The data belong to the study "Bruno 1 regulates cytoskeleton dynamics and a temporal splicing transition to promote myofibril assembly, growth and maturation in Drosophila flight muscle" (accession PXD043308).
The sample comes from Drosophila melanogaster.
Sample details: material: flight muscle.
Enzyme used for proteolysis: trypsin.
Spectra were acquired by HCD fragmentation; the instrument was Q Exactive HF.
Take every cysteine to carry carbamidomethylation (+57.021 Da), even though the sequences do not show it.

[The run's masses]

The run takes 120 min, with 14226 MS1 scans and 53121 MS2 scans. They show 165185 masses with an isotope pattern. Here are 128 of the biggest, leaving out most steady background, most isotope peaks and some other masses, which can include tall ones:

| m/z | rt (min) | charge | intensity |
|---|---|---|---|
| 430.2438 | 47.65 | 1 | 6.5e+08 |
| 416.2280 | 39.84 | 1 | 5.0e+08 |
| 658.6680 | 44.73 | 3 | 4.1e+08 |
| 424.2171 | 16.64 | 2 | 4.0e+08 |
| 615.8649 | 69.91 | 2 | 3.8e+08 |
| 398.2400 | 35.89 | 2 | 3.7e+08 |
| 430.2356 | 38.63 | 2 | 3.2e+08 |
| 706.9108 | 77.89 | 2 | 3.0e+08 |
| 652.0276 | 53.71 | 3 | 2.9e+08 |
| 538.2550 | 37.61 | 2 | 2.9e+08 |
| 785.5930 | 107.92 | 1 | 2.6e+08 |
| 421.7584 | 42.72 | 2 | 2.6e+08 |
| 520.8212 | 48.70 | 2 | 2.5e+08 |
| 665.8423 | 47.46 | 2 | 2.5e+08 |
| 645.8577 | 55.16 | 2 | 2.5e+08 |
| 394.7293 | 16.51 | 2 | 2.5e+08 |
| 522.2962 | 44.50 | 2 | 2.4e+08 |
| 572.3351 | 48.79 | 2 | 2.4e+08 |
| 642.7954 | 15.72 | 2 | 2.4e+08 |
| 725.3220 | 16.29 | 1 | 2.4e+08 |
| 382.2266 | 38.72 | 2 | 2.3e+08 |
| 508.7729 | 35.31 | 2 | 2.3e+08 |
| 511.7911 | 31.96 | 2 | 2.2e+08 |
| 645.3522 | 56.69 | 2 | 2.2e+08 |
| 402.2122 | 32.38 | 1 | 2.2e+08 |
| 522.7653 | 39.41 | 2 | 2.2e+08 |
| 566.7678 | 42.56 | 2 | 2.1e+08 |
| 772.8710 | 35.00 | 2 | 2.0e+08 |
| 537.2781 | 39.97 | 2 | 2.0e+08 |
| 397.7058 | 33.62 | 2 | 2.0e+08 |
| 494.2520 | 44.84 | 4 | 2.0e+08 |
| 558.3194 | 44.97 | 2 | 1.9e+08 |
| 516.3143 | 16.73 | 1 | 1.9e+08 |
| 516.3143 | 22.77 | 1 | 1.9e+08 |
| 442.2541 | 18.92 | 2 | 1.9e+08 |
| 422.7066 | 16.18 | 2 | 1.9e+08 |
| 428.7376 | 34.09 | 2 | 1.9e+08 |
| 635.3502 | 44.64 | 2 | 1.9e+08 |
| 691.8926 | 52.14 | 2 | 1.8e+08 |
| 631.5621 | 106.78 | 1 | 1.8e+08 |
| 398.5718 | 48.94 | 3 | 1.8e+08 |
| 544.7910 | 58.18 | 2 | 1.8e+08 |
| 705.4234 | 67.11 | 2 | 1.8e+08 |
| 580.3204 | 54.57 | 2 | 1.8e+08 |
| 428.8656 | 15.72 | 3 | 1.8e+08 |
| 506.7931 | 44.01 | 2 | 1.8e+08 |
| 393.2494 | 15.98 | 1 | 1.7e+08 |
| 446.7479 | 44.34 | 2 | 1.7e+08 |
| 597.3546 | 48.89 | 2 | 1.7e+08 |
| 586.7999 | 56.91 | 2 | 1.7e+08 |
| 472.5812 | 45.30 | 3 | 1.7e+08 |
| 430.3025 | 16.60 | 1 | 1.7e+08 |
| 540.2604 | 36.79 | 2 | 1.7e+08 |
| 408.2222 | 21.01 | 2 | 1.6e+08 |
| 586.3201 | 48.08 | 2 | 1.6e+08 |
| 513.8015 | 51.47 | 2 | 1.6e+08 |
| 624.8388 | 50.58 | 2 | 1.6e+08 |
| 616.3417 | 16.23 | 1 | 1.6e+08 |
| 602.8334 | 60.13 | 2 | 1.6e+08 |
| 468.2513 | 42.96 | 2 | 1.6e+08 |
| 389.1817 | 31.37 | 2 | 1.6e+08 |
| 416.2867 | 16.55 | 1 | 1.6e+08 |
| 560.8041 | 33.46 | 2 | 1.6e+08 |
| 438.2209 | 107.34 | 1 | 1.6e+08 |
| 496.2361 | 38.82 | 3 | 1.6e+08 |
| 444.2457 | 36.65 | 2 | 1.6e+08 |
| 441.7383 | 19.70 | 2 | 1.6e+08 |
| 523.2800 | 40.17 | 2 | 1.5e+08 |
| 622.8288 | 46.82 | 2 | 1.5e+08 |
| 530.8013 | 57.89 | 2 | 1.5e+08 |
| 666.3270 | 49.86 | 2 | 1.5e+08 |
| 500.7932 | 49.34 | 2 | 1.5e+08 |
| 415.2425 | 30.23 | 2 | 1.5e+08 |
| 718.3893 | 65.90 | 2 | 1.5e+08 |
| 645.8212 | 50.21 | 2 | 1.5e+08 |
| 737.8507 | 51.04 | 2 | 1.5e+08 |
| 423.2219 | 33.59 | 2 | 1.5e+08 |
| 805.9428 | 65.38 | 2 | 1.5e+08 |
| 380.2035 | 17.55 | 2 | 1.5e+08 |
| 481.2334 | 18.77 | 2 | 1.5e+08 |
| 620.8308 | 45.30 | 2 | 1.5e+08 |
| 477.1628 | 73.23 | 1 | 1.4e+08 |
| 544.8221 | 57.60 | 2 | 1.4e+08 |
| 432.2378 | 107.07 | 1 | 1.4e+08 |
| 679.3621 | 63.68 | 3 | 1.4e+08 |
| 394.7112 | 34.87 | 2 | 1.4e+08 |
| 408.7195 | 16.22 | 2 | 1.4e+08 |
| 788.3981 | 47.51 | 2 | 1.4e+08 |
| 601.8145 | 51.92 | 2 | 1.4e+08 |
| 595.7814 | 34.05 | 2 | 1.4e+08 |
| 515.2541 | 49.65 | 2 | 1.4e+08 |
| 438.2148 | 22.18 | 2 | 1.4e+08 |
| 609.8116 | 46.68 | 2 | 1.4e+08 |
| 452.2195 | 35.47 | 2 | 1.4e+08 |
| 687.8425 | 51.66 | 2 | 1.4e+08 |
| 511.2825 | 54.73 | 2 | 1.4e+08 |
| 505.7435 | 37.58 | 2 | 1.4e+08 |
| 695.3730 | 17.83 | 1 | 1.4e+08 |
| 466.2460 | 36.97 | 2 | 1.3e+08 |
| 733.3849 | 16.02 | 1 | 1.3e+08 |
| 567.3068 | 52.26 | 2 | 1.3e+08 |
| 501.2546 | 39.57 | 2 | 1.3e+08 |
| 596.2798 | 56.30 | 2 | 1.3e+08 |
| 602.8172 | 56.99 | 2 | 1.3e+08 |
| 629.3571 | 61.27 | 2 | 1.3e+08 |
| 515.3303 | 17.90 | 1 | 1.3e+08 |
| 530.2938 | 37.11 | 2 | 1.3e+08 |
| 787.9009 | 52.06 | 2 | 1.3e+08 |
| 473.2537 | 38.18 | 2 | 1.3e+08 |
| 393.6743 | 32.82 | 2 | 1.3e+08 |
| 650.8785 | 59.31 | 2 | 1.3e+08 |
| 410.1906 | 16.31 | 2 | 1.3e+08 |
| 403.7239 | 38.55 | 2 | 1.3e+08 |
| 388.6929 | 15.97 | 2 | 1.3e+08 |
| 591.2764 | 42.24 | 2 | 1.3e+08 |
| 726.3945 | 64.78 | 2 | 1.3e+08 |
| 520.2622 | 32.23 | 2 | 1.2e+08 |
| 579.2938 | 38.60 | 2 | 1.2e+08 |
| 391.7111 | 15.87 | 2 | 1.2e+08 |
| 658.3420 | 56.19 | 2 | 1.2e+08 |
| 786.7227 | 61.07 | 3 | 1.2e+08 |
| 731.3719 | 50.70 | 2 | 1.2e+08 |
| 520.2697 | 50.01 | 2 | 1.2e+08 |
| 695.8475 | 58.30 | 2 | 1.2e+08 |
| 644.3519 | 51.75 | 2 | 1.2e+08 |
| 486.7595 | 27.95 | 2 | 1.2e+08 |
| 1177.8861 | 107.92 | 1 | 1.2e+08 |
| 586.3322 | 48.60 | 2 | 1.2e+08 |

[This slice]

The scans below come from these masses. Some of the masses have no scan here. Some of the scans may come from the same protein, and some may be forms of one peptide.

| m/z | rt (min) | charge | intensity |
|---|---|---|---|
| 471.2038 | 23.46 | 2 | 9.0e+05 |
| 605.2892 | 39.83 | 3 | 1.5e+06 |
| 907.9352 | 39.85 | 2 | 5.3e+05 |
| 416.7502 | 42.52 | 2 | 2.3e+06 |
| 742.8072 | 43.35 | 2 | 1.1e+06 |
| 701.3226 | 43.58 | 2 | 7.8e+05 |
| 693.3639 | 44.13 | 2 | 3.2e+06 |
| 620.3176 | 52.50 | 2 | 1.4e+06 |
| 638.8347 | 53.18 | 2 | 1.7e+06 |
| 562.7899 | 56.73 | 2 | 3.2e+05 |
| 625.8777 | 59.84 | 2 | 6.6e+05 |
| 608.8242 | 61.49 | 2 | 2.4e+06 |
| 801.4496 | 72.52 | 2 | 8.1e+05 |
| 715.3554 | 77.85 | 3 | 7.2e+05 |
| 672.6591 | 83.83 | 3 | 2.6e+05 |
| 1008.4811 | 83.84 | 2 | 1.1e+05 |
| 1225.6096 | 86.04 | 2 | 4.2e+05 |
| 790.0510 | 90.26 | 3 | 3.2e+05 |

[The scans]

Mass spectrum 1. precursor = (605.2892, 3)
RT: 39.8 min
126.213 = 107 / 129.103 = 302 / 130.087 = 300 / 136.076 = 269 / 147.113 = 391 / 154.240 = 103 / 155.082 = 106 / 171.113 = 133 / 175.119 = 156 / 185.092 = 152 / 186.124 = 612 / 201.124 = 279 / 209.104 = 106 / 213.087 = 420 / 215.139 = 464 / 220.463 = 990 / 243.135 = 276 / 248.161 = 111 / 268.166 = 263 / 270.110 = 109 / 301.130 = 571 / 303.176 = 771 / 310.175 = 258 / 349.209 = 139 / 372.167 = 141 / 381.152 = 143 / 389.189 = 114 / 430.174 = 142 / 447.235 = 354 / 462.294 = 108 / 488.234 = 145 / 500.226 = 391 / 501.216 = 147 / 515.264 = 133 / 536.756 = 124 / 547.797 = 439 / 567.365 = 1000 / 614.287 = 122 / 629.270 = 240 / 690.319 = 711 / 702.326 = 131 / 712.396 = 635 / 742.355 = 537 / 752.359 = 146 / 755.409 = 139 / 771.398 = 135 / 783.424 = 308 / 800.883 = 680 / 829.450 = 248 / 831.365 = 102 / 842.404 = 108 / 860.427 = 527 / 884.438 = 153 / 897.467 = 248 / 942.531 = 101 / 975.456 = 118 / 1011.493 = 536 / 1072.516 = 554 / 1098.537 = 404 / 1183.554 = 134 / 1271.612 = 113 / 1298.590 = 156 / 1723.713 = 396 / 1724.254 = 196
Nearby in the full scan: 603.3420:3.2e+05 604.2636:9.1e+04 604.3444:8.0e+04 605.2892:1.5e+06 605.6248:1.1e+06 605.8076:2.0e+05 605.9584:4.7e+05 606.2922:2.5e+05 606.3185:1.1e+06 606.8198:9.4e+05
Rank 1: IEYHAQPDGINEHYK [99%]
Protein: Cuticular protein 50Ca (Cpr50Ca, Q7JZ94)
Ions assigned: 147.113 = y1 +K | 310.175 = y2 +Y | 447.235 = y3 +H | 690.319 = y5 +NE | 860.427 = y7 +GI | 975.456 = y8 +D | 488.234 = y8++ | 1072.516 = y9 +P | 536.756 = y9++ | 1271.612 = y11 +AQ | 243.135 = b2 +IE | 614.287 = b5 +YHA | 742.355 = b6 +Q | 129.103 = y1-H2O | 130.087 = y1-NH3 | 842.404 = y7-H2O | 1183.554 = y10-NH3 | 215.139 = a2 | 270.110 = int PDG | 372.167 = int YHA | 381.152 = int NEH | 430.174 = int EYH | 500.226 = int YHAQ | 136.076 = Imm-Y

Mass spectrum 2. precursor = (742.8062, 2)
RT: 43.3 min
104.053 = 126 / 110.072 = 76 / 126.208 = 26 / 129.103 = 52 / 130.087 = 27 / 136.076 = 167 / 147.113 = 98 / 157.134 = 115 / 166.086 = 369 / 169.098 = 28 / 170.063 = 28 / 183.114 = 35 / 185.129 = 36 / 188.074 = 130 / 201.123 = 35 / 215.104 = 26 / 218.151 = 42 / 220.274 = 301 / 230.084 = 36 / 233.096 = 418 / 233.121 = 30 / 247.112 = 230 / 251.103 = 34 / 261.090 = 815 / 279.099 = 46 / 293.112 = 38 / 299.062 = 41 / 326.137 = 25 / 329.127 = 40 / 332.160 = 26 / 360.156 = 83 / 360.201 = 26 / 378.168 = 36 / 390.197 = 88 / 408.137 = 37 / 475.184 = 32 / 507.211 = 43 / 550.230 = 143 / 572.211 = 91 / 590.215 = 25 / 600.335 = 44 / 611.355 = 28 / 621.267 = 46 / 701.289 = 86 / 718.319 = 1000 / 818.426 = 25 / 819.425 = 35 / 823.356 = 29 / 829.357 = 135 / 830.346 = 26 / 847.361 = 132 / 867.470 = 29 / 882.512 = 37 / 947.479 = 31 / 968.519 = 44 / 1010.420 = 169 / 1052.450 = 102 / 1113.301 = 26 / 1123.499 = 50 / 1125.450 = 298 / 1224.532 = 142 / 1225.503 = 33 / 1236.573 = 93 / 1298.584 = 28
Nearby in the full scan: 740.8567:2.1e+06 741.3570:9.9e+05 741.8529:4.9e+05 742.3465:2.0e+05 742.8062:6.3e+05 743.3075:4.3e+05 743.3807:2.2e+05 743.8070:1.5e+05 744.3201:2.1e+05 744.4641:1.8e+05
Rank 1: MEVDYEPACNEK [99%]
Protein: GH11341p (Rpn5, Q9V3Z4)
Ions assigned: 147.113 = y1 +K | 390.197 = y3 +NE | 550.230 = y4 +C | 621.267 = y5 +A | 718.319 = y6 +P | 847.361 = y7 +E | 1010.420 = y8 +Y | 1125.450 = y9 +D | 1224.532 = y10 +V | 261.090 = b2 +ME | 360.156 = b3 +V | 475.184 = b4 +D | 129.103 = y1-H2O | 130.087 = y1-NH3 | 701.289 = y6-NH3 | 829.357 = y7-H2O | 233.096 = a2 | 332.160 = a3 | 169.098 = int PA | 215.104 = int VD | 251.103 = int DY-CO | 279.099 = int DY | 293.112 = int YE | 329.127 = int PAC | 378.168 = int VDY | 408.137 = int DYE | 507.211 = int EVDY | 572.211 = int PACNE | 104.053 = Imm-M | 136.076 = Imm-Y

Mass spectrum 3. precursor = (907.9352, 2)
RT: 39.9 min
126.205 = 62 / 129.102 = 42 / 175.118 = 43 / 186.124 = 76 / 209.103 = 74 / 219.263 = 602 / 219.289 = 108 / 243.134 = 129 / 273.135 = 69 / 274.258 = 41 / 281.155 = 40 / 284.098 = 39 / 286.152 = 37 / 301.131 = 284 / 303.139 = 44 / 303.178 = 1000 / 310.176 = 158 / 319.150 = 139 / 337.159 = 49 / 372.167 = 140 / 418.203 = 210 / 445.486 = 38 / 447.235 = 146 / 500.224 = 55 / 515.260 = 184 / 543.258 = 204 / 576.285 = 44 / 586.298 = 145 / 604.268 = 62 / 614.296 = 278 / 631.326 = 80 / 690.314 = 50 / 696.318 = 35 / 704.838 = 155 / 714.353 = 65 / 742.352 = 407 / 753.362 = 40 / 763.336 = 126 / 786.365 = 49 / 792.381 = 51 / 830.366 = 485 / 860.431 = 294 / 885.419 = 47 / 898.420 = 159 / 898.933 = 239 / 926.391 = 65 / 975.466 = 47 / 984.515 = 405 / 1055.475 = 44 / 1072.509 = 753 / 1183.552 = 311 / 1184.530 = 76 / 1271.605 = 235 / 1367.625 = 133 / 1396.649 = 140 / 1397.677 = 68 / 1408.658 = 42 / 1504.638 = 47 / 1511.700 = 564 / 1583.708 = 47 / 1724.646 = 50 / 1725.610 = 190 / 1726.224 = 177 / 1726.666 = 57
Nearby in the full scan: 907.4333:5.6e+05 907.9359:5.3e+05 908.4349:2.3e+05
Rank 1: IEYHAQPDGINEHYK at M+1 [99%]
Protein: Cuticular protein 50Ca (Cpr50Ca, Q7JZ94)
Ions assigned: 310.176 = y2 +YK | 447.235 = y3 +H | 576.285 = y4 +E | 690.314 = y5 +N | 860.431 = y7 +GI | 975.466 = y8 +D | 1072.509 = y9 +P | 1271.605 = y11 +AQ | 1408.658 = y12 +H | 704.838 = y12++ | 786.365 = y13++ +Y | 243.134 = b2 +IE | 543.258 = b4 +YH | 614.296 = b5 +A | 742.352 = b6 +Q | 1367.625 = b12 | 129.102 = y1-H2O | 1055.475 = y9-NH3 | 1183.552 = y10-NH3 | 696.318 = y12-NH3++ | 515.260 = a4 | 586.298 = a5 | 898.420 = parent-H2O++ | 372.167 = int YHA | 500.224 = int YHAQ

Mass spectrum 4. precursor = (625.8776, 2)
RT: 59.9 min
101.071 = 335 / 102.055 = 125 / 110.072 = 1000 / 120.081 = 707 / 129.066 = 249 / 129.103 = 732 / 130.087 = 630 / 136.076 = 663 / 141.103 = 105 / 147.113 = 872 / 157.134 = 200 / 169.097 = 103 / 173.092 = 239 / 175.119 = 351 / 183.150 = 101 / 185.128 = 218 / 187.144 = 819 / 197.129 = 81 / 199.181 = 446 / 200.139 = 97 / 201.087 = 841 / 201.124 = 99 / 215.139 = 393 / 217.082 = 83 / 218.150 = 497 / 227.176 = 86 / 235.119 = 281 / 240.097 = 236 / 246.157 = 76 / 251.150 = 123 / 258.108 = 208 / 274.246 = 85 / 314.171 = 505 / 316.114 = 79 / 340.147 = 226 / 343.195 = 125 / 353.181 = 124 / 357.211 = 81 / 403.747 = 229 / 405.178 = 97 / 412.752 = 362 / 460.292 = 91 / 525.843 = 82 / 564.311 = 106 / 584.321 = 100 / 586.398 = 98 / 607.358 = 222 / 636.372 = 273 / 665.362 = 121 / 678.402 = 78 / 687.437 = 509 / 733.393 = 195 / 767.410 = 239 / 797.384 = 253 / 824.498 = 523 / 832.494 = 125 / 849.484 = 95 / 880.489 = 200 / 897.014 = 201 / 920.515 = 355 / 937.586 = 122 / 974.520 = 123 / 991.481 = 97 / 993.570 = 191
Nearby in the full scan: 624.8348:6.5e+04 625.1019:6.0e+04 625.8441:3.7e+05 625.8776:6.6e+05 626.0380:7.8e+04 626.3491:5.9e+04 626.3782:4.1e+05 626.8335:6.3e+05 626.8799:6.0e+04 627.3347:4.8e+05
Rank 1: AEILHTLAALAK [99%]
Protein: Nuclear pore complex protein Nup205 (Nup205, Q8IQV9)
Ions assigned: 147.113 = y1 +K | 218.150 = y2 +A | 586.398 = y6 | 687.437 = y7 +T | 824.498 = y8 +H | 412.752 = y8++ | 937.586 = y9 +L | 525.843 = y10++ +I | 201.087 = b2 +AE | 314.171 = b3 +I | 564.311 = b5 +LH | 665.362 = b6 +T | 849.484 = b8 +LA | 920.515 = b9 +A | 129.103 = y1-H2O | 130.087 = y1-NH3 | 200.139 = y2-H2O | 201.124 = y2-NH3 | 403.747 = y8-H2O++ | 460.292 = y9-H2O++ | 173.092 = a2 | 157.134 = int LA-CO | 185.128 = int LA | 187.144 = int TL-CO | 197.129 = int TL-H2O | 199.181 = int IL-CO | 215.139 = int TL | 227.176 = int IL | 251.150 = int LH | 357.211 = int TLAA | 102.055 = Imm-E | 110.072 = Imm-H

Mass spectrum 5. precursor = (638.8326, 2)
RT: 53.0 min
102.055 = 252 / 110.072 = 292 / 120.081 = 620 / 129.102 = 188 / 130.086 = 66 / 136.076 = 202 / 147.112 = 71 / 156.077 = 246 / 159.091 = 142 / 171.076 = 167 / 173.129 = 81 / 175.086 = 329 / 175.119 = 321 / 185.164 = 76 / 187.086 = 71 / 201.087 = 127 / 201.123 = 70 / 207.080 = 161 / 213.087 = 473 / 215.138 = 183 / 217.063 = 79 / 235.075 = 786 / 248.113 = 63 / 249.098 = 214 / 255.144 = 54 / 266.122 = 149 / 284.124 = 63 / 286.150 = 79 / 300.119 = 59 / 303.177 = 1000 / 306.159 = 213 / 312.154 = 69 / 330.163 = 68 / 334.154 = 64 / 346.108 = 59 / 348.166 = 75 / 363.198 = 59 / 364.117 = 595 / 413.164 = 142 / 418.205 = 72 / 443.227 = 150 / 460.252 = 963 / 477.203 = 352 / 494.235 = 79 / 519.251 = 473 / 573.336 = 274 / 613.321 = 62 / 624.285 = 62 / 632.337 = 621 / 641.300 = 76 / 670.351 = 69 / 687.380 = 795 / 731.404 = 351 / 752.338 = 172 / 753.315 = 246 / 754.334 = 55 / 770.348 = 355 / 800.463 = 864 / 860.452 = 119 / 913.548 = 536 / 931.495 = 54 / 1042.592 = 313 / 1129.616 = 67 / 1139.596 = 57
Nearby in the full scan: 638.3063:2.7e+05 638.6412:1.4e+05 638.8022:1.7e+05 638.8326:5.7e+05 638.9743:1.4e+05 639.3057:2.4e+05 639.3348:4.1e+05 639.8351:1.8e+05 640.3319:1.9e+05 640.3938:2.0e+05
Rank 1: M[+15.9949]SELLNLPTSR [99%]
Protein: GH11341p (Rpn5, Q9V3Z4)
Ions assigned: 175.119 = y1 +R | 363.198 = y3 +TS | 460.252 = y4 +P | 573.336 = y5 +L | 687.380 = y6 +N | 800.463 = y7 +L | 913.548 = y8 +L | 1042.592 = y9 +E | 1129.616 = y10 +S | 235.075 = b2 +M[+15.9949]S | 364.117 = b3 +E | 477.203 = b4 +L | 443.227 = y4-NH3 | 670.351 = y6-NH3 | 171.076 = b2-CH4SO | 217.063 = b2-H2O | 300.119 = b3-CH4SO | 346.108 = b3-H2O | 207.080 = a2 | 102.055 = Imm-E
Apparently also in the isolation window: QHVEFEPDAEVLTDQR, charge 3, m/z 638.31; its peaks: 266.122 = b2 | 303.177 = y2 | 418.205 = y3 | 494.235 = b4 | 519.251 = y4 | 632.337 = y5 | 641.300 = b5 | 731.404 = y6 | 770.348 = b6 | 860.452 = y7

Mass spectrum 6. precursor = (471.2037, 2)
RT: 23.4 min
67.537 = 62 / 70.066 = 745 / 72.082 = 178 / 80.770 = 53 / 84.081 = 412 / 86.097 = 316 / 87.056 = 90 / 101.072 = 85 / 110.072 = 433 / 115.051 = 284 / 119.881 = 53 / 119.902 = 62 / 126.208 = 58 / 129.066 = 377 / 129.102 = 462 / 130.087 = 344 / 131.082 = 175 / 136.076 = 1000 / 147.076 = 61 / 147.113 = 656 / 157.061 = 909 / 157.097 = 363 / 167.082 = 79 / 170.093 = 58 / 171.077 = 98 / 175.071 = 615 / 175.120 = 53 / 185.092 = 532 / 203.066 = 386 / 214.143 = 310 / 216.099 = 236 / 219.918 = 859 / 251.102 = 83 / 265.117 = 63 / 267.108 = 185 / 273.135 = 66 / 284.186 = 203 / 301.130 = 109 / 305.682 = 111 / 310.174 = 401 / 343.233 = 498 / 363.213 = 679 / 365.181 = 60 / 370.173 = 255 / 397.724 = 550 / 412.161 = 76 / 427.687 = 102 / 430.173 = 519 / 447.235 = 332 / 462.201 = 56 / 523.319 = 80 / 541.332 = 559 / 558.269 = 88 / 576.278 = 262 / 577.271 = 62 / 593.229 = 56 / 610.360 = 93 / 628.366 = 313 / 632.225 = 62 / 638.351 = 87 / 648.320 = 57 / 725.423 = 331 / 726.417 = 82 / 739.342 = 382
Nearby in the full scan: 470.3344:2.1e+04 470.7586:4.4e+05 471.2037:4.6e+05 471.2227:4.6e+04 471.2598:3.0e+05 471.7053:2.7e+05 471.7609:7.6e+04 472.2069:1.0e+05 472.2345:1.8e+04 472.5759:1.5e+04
Rank 1: SDYEHYK [99%]
Protein: Cuticular protein 50Ca (Cpr50Ca, Q7JZ94)
Ions assigned: 147.113 = y1 +K | 310.174 = y2 +Y | 447.235 = y3 +H | 576.278 = y4 +E | 739.342 = y5 +Y | 370.173 = y5++ | 427.687 = y6++ +D | 203.066 = b2 +SD | 632.225 = b5 +YEH | 129.102 = y1-H2O | 130.087 = y1-NH3 | 558.269 = y4-H2O | 175.071 = a2 | 462.201 = parent-H2O++ | 412.161 = int YEH-H2O | 430.173 = int YEH | 84.081 = Imm-K-NH3 | 110.072 = Imm-H | 136.076 = Imm-Y
Apparently also in the isolation window: AGSPSPTPVK, charge 2, m/z 470.76; its peaks: 129.066 = b2 | 216.099 = b3 | 343.233 = y3 | 541.332 = y5 | 628.366 = y6 | 725.423 = y7

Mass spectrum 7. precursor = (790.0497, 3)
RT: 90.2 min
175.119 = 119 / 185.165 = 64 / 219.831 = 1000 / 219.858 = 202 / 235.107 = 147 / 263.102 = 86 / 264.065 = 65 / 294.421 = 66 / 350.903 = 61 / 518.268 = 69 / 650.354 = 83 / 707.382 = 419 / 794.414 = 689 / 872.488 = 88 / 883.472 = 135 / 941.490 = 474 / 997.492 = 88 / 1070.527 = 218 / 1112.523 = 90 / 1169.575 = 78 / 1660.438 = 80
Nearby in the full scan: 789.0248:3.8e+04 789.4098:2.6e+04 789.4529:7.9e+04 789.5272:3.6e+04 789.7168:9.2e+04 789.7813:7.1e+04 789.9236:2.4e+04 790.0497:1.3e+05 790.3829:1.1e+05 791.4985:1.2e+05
Rank 1: unidentified

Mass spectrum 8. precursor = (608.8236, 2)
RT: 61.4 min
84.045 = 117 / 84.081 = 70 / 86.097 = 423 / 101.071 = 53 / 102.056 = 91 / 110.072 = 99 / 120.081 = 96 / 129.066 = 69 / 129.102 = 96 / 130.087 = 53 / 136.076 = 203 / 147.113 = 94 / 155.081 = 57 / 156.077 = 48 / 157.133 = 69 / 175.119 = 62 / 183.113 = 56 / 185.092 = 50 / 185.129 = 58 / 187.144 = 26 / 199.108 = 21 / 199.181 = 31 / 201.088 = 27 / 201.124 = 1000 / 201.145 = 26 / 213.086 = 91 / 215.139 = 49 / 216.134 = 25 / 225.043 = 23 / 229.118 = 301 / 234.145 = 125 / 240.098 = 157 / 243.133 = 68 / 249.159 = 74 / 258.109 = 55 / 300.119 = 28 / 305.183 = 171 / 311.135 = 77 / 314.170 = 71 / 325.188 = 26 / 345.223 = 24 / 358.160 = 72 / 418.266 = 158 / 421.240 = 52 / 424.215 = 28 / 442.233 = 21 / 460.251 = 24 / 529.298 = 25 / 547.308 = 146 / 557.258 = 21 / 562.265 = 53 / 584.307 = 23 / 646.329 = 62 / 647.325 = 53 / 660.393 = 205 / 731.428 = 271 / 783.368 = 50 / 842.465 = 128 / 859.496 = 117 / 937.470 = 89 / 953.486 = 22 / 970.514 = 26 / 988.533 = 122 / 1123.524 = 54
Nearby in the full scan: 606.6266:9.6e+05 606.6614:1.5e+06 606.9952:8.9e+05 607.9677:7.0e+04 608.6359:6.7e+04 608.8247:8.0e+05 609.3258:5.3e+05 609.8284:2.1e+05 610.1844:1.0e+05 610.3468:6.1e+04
Rank 1: DLEQALEIASK [99%]
Protein: cystathionine gamma-lyase (Cth, O97121)
Ions assigned: 147.113 = y1 +K | 234.145 = y2 +S | 305.183 = y3 +A | 418.266 = y4 +I | 547.308 = y5 +E | 660.393 = y6 +L | 731.428 = y7 +A | 859.496 = y8 +Q | 988.533 = y9 +E | 229.118 = b2 +DL | 358.160 = b3 +E | 557.258 = b5 +QA | 129.102 = y1-H2O | 130.087 = y1-NH3 | 216.134 = y2-H2O | 529.298 = y5-H2O | 842.465 = y8-NH3 | 421.240 = y8-H2O++ | 970.514 = y9-H2O | 201.124 = a2 | 157.133 = int AL-CO | 185.129 = int AL | 215.139 = int LE-CO | 240.098 = int EQ-H2O | 243.133 = int LE | 258.109 = int EQ | 314.170 = int ALE | 442.233 = int LEQA | 84.045 = Imm-E-H2O | 84.081 = Imm-K-NH3 | 86.097 = Imm-L/I | 101.071 = Imm-Q | 102.056 = Imm-E

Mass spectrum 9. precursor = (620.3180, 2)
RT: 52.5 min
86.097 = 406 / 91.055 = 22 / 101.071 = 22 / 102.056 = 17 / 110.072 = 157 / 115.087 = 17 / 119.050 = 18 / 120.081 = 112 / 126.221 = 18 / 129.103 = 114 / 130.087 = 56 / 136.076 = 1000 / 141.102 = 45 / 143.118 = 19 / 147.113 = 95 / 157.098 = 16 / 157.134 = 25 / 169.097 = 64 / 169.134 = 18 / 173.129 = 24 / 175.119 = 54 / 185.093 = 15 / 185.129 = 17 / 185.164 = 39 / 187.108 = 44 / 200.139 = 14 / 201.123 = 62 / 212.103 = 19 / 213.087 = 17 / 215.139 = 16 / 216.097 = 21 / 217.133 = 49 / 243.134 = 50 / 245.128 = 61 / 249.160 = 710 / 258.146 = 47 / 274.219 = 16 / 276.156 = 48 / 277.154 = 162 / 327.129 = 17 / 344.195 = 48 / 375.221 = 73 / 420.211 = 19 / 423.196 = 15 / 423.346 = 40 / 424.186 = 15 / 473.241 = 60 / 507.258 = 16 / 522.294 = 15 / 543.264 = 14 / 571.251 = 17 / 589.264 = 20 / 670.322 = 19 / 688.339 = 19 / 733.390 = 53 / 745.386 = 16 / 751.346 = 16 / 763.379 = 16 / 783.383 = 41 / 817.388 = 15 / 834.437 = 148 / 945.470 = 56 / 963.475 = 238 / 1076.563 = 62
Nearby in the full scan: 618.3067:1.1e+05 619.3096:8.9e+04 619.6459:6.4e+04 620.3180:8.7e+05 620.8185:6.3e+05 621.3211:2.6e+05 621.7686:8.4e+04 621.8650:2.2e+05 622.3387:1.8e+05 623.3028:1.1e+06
Rank 1: YLETNPFVEK [99%]
Protein: cystathionine gamma-lyase (Cth, O97121)
Ions assigned: 147.113 = y1 +K | 276.156 = y2 +E | 375.221 = y3 +V | 522.294 = y4 +F | 733.390 = y6 +NP | 834.437 = y7 +T | 963.475 = y8 +E | 1076.563 = y9 +L | 277.154 = b2 +YL | 129.103 = y1-H2O | 130.087 = y1-NH3 | 258.146 = y2-H2O | 945.470 = y8-H2O | 473.241 = y8-H2O++ | 249.160 = a2 | 212.103 = int NP | 215.139 = int LE-CO | 216.097 = int TN | 217.133 = int PF-CO | 243.134 = int LE | 245.128 = int PF | 344.195 = int PFV | 86.097 = Imm-L/I | 102.056 = Imm-E | 120.081 = Imm-F | 136.076 = Imm-Y

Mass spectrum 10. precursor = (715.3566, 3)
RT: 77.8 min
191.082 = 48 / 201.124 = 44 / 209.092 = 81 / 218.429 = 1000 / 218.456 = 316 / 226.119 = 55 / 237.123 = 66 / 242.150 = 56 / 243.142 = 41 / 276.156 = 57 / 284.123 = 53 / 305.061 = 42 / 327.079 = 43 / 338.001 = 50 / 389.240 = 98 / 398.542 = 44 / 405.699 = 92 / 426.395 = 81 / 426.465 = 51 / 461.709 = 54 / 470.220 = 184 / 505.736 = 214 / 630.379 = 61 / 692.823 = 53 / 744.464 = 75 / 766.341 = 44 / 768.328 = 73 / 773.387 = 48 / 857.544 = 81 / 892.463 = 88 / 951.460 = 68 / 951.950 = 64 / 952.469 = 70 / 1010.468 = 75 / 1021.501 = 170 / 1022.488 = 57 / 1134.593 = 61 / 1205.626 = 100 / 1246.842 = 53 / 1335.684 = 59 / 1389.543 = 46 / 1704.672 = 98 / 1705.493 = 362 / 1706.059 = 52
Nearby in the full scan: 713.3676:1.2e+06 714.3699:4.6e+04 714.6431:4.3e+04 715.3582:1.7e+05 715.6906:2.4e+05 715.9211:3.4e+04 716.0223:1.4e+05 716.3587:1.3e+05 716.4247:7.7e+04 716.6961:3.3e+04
Rank 1: KNPDAFHEAIEMMLQLEK [99%]
Protein: GH11341p (Rpn5, Q9V3Z4)
Ions assigned: 276.156 = y2 +EK | 389.240 = y3 +L | 630.379 = y5 +LQ | 892.463 = y7 +MM | 1021.501 = y8 +E | 1134.593 = y9 +I | 1205.626 = y10 +A | 951.460 = y16++ | 243.142 = b2 +KN | 405.699 = b7++ | 470.220 = b8++ +E | 1010.468 = b9 +A | 505.736 = b9++ | 226.119 = b2-NH3 | 461.709 = b8-NH3++ | 284.123 = int PDA

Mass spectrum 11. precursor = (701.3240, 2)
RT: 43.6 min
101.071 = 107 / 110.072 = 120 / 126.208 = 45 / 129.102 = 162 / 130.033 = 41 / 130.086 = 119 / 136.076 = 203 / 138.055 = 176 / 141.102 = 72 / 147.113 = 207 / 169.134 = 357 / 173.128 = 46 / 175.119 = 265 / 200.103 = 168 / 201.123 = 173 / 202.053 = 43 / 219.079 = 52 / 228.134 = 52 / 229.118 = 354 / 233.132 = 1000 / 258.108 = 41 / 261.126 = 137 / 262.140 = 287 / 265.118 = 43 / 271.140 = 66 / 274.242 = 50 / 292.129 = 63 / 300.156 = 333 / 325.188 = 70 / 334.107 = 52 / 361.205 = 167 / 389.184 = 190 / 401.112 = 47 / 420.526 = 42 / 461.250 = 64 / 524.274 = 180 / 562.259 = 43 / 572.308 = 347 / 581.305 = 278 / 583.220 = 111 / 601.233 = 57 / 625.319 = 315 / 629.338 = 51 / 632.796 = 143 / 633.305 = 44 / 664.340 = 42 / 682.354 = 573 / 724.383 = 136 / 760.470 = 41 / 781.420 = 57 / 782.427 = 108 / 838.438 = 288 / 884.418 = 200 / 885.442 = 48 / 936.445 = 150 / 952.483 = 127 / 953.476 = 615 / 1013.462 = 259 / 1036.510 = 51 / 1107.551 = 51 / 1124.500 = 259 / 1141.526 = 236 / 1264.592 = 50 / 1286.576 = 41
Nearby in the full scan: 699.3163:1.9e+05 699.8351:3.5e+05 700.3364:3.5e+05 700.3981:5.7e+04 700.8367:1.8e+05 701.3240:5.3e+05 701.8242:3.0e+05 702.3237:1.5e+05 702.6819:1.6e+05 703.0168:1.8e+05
Rank 1: M[+15.9949]IQECVTYVDK [99%]
Protein: GH11341p (Rpn5, Q9V3Z4)
Ions assigned: 147.113 = y1 +K | 262.140 = y2 +D | 361.205 = y3 +V | 524.274 = y4 +Y | 625.319 = y5 +T | 724.383 = y6 +V | 884.418 = y7 +C | 1013.462 = y8 +E | 1141.526 = y9 +Q | 261.126 = b2 +M[+15.9949]I | 389.184 = b3 +Q | 129.102 = y1-H2O | 130.086 = y1-NH3 | 1124.500 = y9-NH3 | 562.259 = y9-H2O++ | 325.188 = b3-CH4SO | 233.132 = a2 | 101.071 = Imm-Q | 136.076 = Imm-Y
Apparently also in the isolation window: IDAM[+15.9949]NGVTGSYVR, charge 2, m/z 699.84; its peaks: 175.119 = y1 | 229.118 = b2 | 300.156 = b3 | 581.305 = y5 | 682.354 = y6 | 781.420 = y7 | 838.438 = y8 | 952.483 = y9

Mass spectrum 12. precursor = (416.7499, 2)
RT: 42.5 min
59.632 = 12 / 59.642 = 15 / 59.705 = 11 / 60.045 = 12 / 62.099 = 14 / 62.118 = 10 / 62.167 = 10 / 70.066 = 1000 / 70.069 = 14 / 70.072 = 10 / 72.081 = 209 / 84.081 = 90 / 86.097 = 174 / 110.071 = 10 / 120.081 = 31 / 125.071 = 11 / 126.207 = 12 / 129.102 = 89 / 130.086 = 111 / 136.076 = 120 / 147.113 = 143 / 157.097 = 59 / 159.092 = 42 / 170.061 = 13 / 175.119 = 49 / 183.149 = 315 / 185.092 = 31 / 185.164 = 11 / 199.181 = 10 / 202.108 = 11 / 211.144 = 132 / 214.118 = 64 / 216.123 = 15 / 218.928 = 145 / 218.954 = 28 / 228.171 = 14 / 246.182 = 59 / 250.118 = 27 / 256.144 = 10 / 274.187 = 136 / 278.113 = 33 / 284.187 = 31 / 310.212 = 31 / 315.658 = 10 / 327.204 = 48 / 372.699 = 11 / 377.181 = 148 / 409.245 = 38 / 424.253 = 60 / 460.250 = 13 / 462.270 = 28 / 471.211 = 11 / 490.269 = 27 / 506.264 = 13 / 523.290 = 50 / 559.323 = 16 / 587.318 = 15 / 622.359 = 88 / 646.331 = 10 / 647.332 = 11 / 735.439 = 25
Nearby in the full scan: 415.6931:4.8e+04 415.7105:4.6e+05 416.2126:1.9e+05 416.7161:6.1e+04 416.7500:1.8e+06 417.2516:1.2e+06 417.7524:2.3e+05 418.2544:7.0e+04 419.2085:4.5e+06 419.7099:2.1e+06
Rank 1: PLVNYVK [99%]
Protein: Cuticular protein 50Ca (Cpr50Ca, Q7JZ94)
Ions assigned: 147.113 = y1 +K | 246.182 = y2 +V | 409.245 = y3 +Y | 523.290 = y4 +N | 622.359 = y5 +V | 735.439 = y6 +L | 211.144 = b2 +PL | 310.212 = b3 +V | 424.253 = b4 +N | 587.318 = b5 +Y | 129.102 = y1-H2O | 130.086 = y1-NH3 | 228.171 = y2-H2O | 506.264 = y4-NH3 | 183.149 = a2 | 559.323 = a5 | 214.118 = int VN | 250.118 = int NY-CO | 278.113 = int NY | 327.204 = int LVN | 377.181 = int VNY | 490.269 = int LVNY | 70.066 = Imm-P | 72.081 = Imm-V | 84.081 = Imm-K-NH3 | 86.097 = Imm-L/I | 136.076 = Imm-Y

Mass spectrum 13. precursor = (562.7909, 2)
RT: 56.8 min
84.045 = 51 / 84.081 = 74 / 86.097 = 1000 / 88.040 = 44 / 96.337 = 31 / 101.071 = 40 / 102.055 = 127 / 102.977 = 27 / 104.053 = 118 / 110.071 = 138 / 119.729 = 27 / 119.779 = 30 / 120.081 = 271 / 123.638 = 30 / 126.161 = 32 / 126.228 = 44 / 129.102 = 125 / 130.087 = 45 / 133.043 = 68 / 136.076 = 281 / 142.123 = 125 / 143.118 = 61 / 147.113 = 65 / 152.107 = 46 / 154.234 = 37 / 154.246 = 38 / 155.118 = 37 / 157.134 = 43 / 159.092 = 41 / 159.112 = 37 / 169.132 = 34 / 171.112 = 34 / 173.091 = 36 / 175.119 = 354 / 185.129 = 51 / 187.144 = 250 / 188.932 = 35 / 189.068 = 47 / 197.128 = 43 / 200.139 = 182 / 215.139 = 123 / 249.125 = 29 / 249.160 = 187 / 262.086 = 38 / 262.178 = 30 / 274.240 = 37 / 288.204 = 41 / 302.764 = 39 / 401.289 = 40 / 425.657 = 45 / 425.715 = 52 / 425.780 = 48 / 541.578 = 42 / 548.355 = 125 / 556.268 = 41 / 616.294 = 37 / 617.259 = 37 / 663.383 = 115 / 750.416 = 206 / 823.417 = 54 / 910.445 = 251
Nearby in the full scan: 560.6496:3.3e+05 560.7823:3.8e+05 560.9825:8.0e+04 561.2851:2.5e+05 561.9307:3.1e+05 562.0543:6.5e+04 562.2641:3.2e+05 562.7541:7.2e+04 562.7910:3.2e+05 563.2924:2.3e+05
Rank 1: LTCSDFLLR [99%]
Protein: Nuclear pore complex protein Nup205 (Nup205, Q8IQV9)
Ions assigned: 175.119 = y1 +R | 288.204 = y2 +L | 401.289 = y3 +L | 548.355 = y4 +F | 663.383 = y5 +D | 750.416 = y6 +S | 910.445 = y7 +C | 215.139 = b2 +LT | 197.128 = b2-H2O | 187.144 = a2 | 262.086 = int TC | 86.097 = Imm-L/I | 88.040 = Imm-D | 120.081 = Imm-F | 133.043 = Imm-C(cam)

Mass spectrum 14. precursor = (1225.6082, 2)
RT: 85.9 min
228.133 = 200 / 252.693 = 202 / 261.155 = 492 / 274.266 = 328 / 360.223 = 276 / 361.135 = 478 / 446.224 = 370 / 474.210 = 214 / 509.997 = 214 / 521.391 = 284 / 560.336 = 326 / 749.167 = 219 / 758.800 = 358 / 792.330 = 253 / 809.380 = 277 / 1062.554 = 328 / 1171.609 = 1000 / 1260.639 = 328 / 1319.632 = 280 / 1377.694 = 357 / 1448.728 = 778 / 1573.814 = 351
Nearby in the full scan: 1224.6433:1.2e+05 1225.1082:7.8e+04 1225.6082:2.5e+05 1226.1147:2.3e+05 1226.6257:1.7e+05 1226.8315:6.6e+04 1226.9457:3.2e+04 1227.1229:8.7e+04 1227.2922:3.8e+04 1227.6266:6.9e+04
Rank 1: SASDILNNWATDVNQLM[+15.9949]SLVNK at M+1 [90%]
Protein: GH11341p (Rpn5, Q9V3Z4)
Ions assigned: 261.155 = y2 +NK | 360.223 = y3 +V | 560.336 = y5 +SL | 1062.554 = y9 | 1377.694 = y12 +TDV | 1448.728 = y13 +A | 361.135 = b4 | 474.210 = b5 +I | 446.224 = a5 | 228.133 = int LN

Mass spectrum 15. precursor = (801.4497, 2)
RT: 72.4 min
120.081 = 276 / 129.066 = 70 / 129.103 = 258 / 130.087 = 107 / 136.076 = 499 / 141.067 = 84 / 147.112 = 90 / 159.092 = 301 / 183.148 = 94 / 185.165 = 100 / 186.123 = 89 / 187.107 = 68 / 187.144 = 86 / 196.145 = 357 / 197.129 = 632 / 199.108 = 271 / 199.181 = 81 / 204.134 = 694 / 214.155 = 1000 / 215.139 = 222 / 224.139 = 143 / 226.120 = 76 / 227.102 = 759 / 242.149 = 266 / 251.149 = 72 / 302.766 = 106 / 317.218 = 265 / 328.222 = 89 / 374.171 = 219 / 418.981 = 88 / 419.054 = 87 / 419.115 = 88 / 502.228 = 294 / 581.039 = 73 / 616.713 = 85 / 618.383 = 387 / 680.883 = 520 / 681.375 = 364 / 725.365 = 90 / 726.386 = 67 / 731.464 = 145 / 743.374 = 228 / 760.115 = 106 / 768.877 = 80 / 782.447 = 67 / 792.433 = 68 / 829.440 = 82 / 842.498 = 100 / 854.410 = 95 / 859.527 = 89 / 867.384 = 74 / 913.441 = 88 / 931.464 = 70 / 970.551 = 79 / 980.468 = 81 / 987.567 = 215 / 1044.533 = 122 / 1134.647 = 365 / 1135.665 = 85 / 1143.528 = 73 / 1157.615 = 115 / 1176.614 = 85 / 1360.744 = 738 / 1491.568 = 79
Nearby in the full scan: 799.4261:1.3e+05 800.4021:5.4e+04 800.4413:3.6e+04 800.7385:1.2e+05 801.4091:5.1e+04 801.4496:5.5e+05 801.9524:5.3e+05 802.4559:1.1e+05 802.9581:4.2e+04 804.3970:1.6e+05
Rank 1: QLPEFQQLSTLIGK [99%]
Protein: Cuticular protein 50Ca (Cpr50Ca, Q7JZ94)
Ions assigned: 147.112 = y1 +K | 204.134 = y2 +G | 317.218 = y3 +I | 618.383 = y6 +STL | 731.464 = y7 +L | 859.527 = y8 +Q | 987.567 = y9 +Q | 1134.647 = y10 +F | 1360.744 = y12 +PE | 680.883 = y12++ | 242.149 = b2 +QL | 743.374 = b6 | 129.103 = y1-H2O | 130.087 = y1-NH3 | 186.123 = y2-H2O | 187.107 = y2-NH3 | 842.498 = y8-NH3 | 970.551 = y9-NH3 | 224.139 = b2-H2O | 725.365 = b6-H2O | 854.410 = b7-NH3 | 214.155 = a2 | 792.433 = parent-H2O++ | 187.144 = int TL-CO | 197.129 = int TL-H2O | 199.108 = int PE-CO | 215.139 = int TL | 227.102 = int PE | 328.222 = int TLI | 374.171 = int PEF | 502.228 = int PEFQ | 120.081 = Imm-F

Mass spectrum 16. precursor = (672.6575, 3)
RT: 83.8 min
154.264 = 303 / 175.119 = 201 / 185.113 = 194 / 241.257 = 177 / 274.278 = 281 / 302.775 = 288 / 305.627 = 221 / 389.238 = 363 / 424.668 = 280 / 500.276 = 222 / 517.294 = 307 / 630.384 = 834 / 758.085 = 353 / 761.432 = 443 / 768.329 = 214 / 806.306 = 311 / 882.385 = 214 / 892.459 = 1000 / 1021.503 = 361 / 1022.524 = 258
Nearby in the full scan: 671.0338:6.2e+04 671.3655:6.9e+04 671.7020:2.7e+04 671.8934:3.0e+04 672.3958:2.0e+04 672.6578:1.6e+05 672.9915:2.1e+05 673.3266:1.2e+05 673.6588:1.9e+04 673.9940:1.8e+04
Compared with scan 10, this peptide measures about 128.10 Da lighter. The peaks in common include that scan's y3, y5, y7 and y8. Moved by the same mass: that scan's b9 to 882.385 (b8 here).
Rank 1: NPDAFHEAIEMMLQLEK [90%]
Protein: GH11341p (Rpn5, Q9V3Z4)
Ions assigned: 389.238 = y3 +LEK | 517.294 = y4 +Q | 630.384 = y5 +L | 761.432 = y6 +M | 892.459 = y7 +M | 1021.503 = y8 +E | 882.385 = b8 | 500.276 = y4-NH3

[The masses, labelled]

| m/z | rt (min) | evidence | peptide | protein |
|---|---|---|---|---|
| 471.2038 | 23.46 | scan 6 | SDYEHYK | Cpr50Ca |
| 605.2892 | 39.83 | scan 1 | IEYHAQPDGINEHYK | Cpr50Ca |
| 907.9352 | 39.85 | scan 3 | IEYHAQPDGINEHYK at M+1 | Cpr50Ca |
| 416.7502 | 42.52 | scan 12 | PLVNYVK | Cpr50Ca |
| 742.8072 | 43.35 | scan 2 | MEVDYEPACNEK | Rpn5 |
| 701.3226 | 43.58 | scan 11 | M[+15.9949]IQECVTYVDK | Rpn5 |
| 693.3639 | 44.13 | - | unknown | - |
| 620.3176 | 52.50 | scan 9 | YLETNPFVEK | Cth |
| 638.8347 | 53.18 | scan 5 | M[+15.9949]SELLNLPTSR | Rpn5 |
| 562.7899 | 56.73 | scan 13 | LTCSDFLLR | Nup205 |
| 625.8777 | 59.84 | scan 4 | AEILHTLAALAK | Nup205 |
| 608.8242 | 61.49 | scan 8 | DLEQALEIASK | Cth |
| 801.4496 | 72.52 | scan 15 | QLPEFQQLSTLIGK | Cpr50Ca |
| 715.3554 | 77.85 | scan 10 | KNPDAFHEAIEMMLQLEK | Rpn5 |
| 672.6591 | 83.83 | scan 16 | NPDAFHEAIEMMLQLEK | Rpn5 |
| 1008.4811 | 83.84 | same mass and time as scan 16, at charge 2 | NPDAFHEAIEMMLQLEK | Rpn5 |
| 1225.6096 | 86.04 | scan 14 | SASDILNNWATDVNQLM[+15.9949]SLVNK at M+1 | Rpn5 |
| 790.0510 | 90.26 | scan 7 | unknown | - |

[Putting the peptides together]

- Scans 1, 3, 6, 12 and 15: 4 peptides of Cuticular protein 50Ca (Cpr50Ca, Q7JZ94). These scans cover residues 373-379, 389-395 and 518-546 of its 815 residues.
- Scans 2, 5, 10, 11, 14 and 16: 6 peptides of GH11341p (Rpn5, Q9V3Z4). These scans cover residues 14-25, 35-52, 104-114, 419-429 and 461-482 of its 502 residues.
- Scans 4 and 13: 2 peptides of Nuclear pore complex protein Nup205 (Nup205, Q8IQV9). These scans cover residues 653-664 and 1130-1138 of its 2090 residues.
- Scans 8 and 9: 2 peptides of cystathionine gamma-lyase (Cth, O97121). These scans cover residues 272-281 and 382-392 of its 393 residues.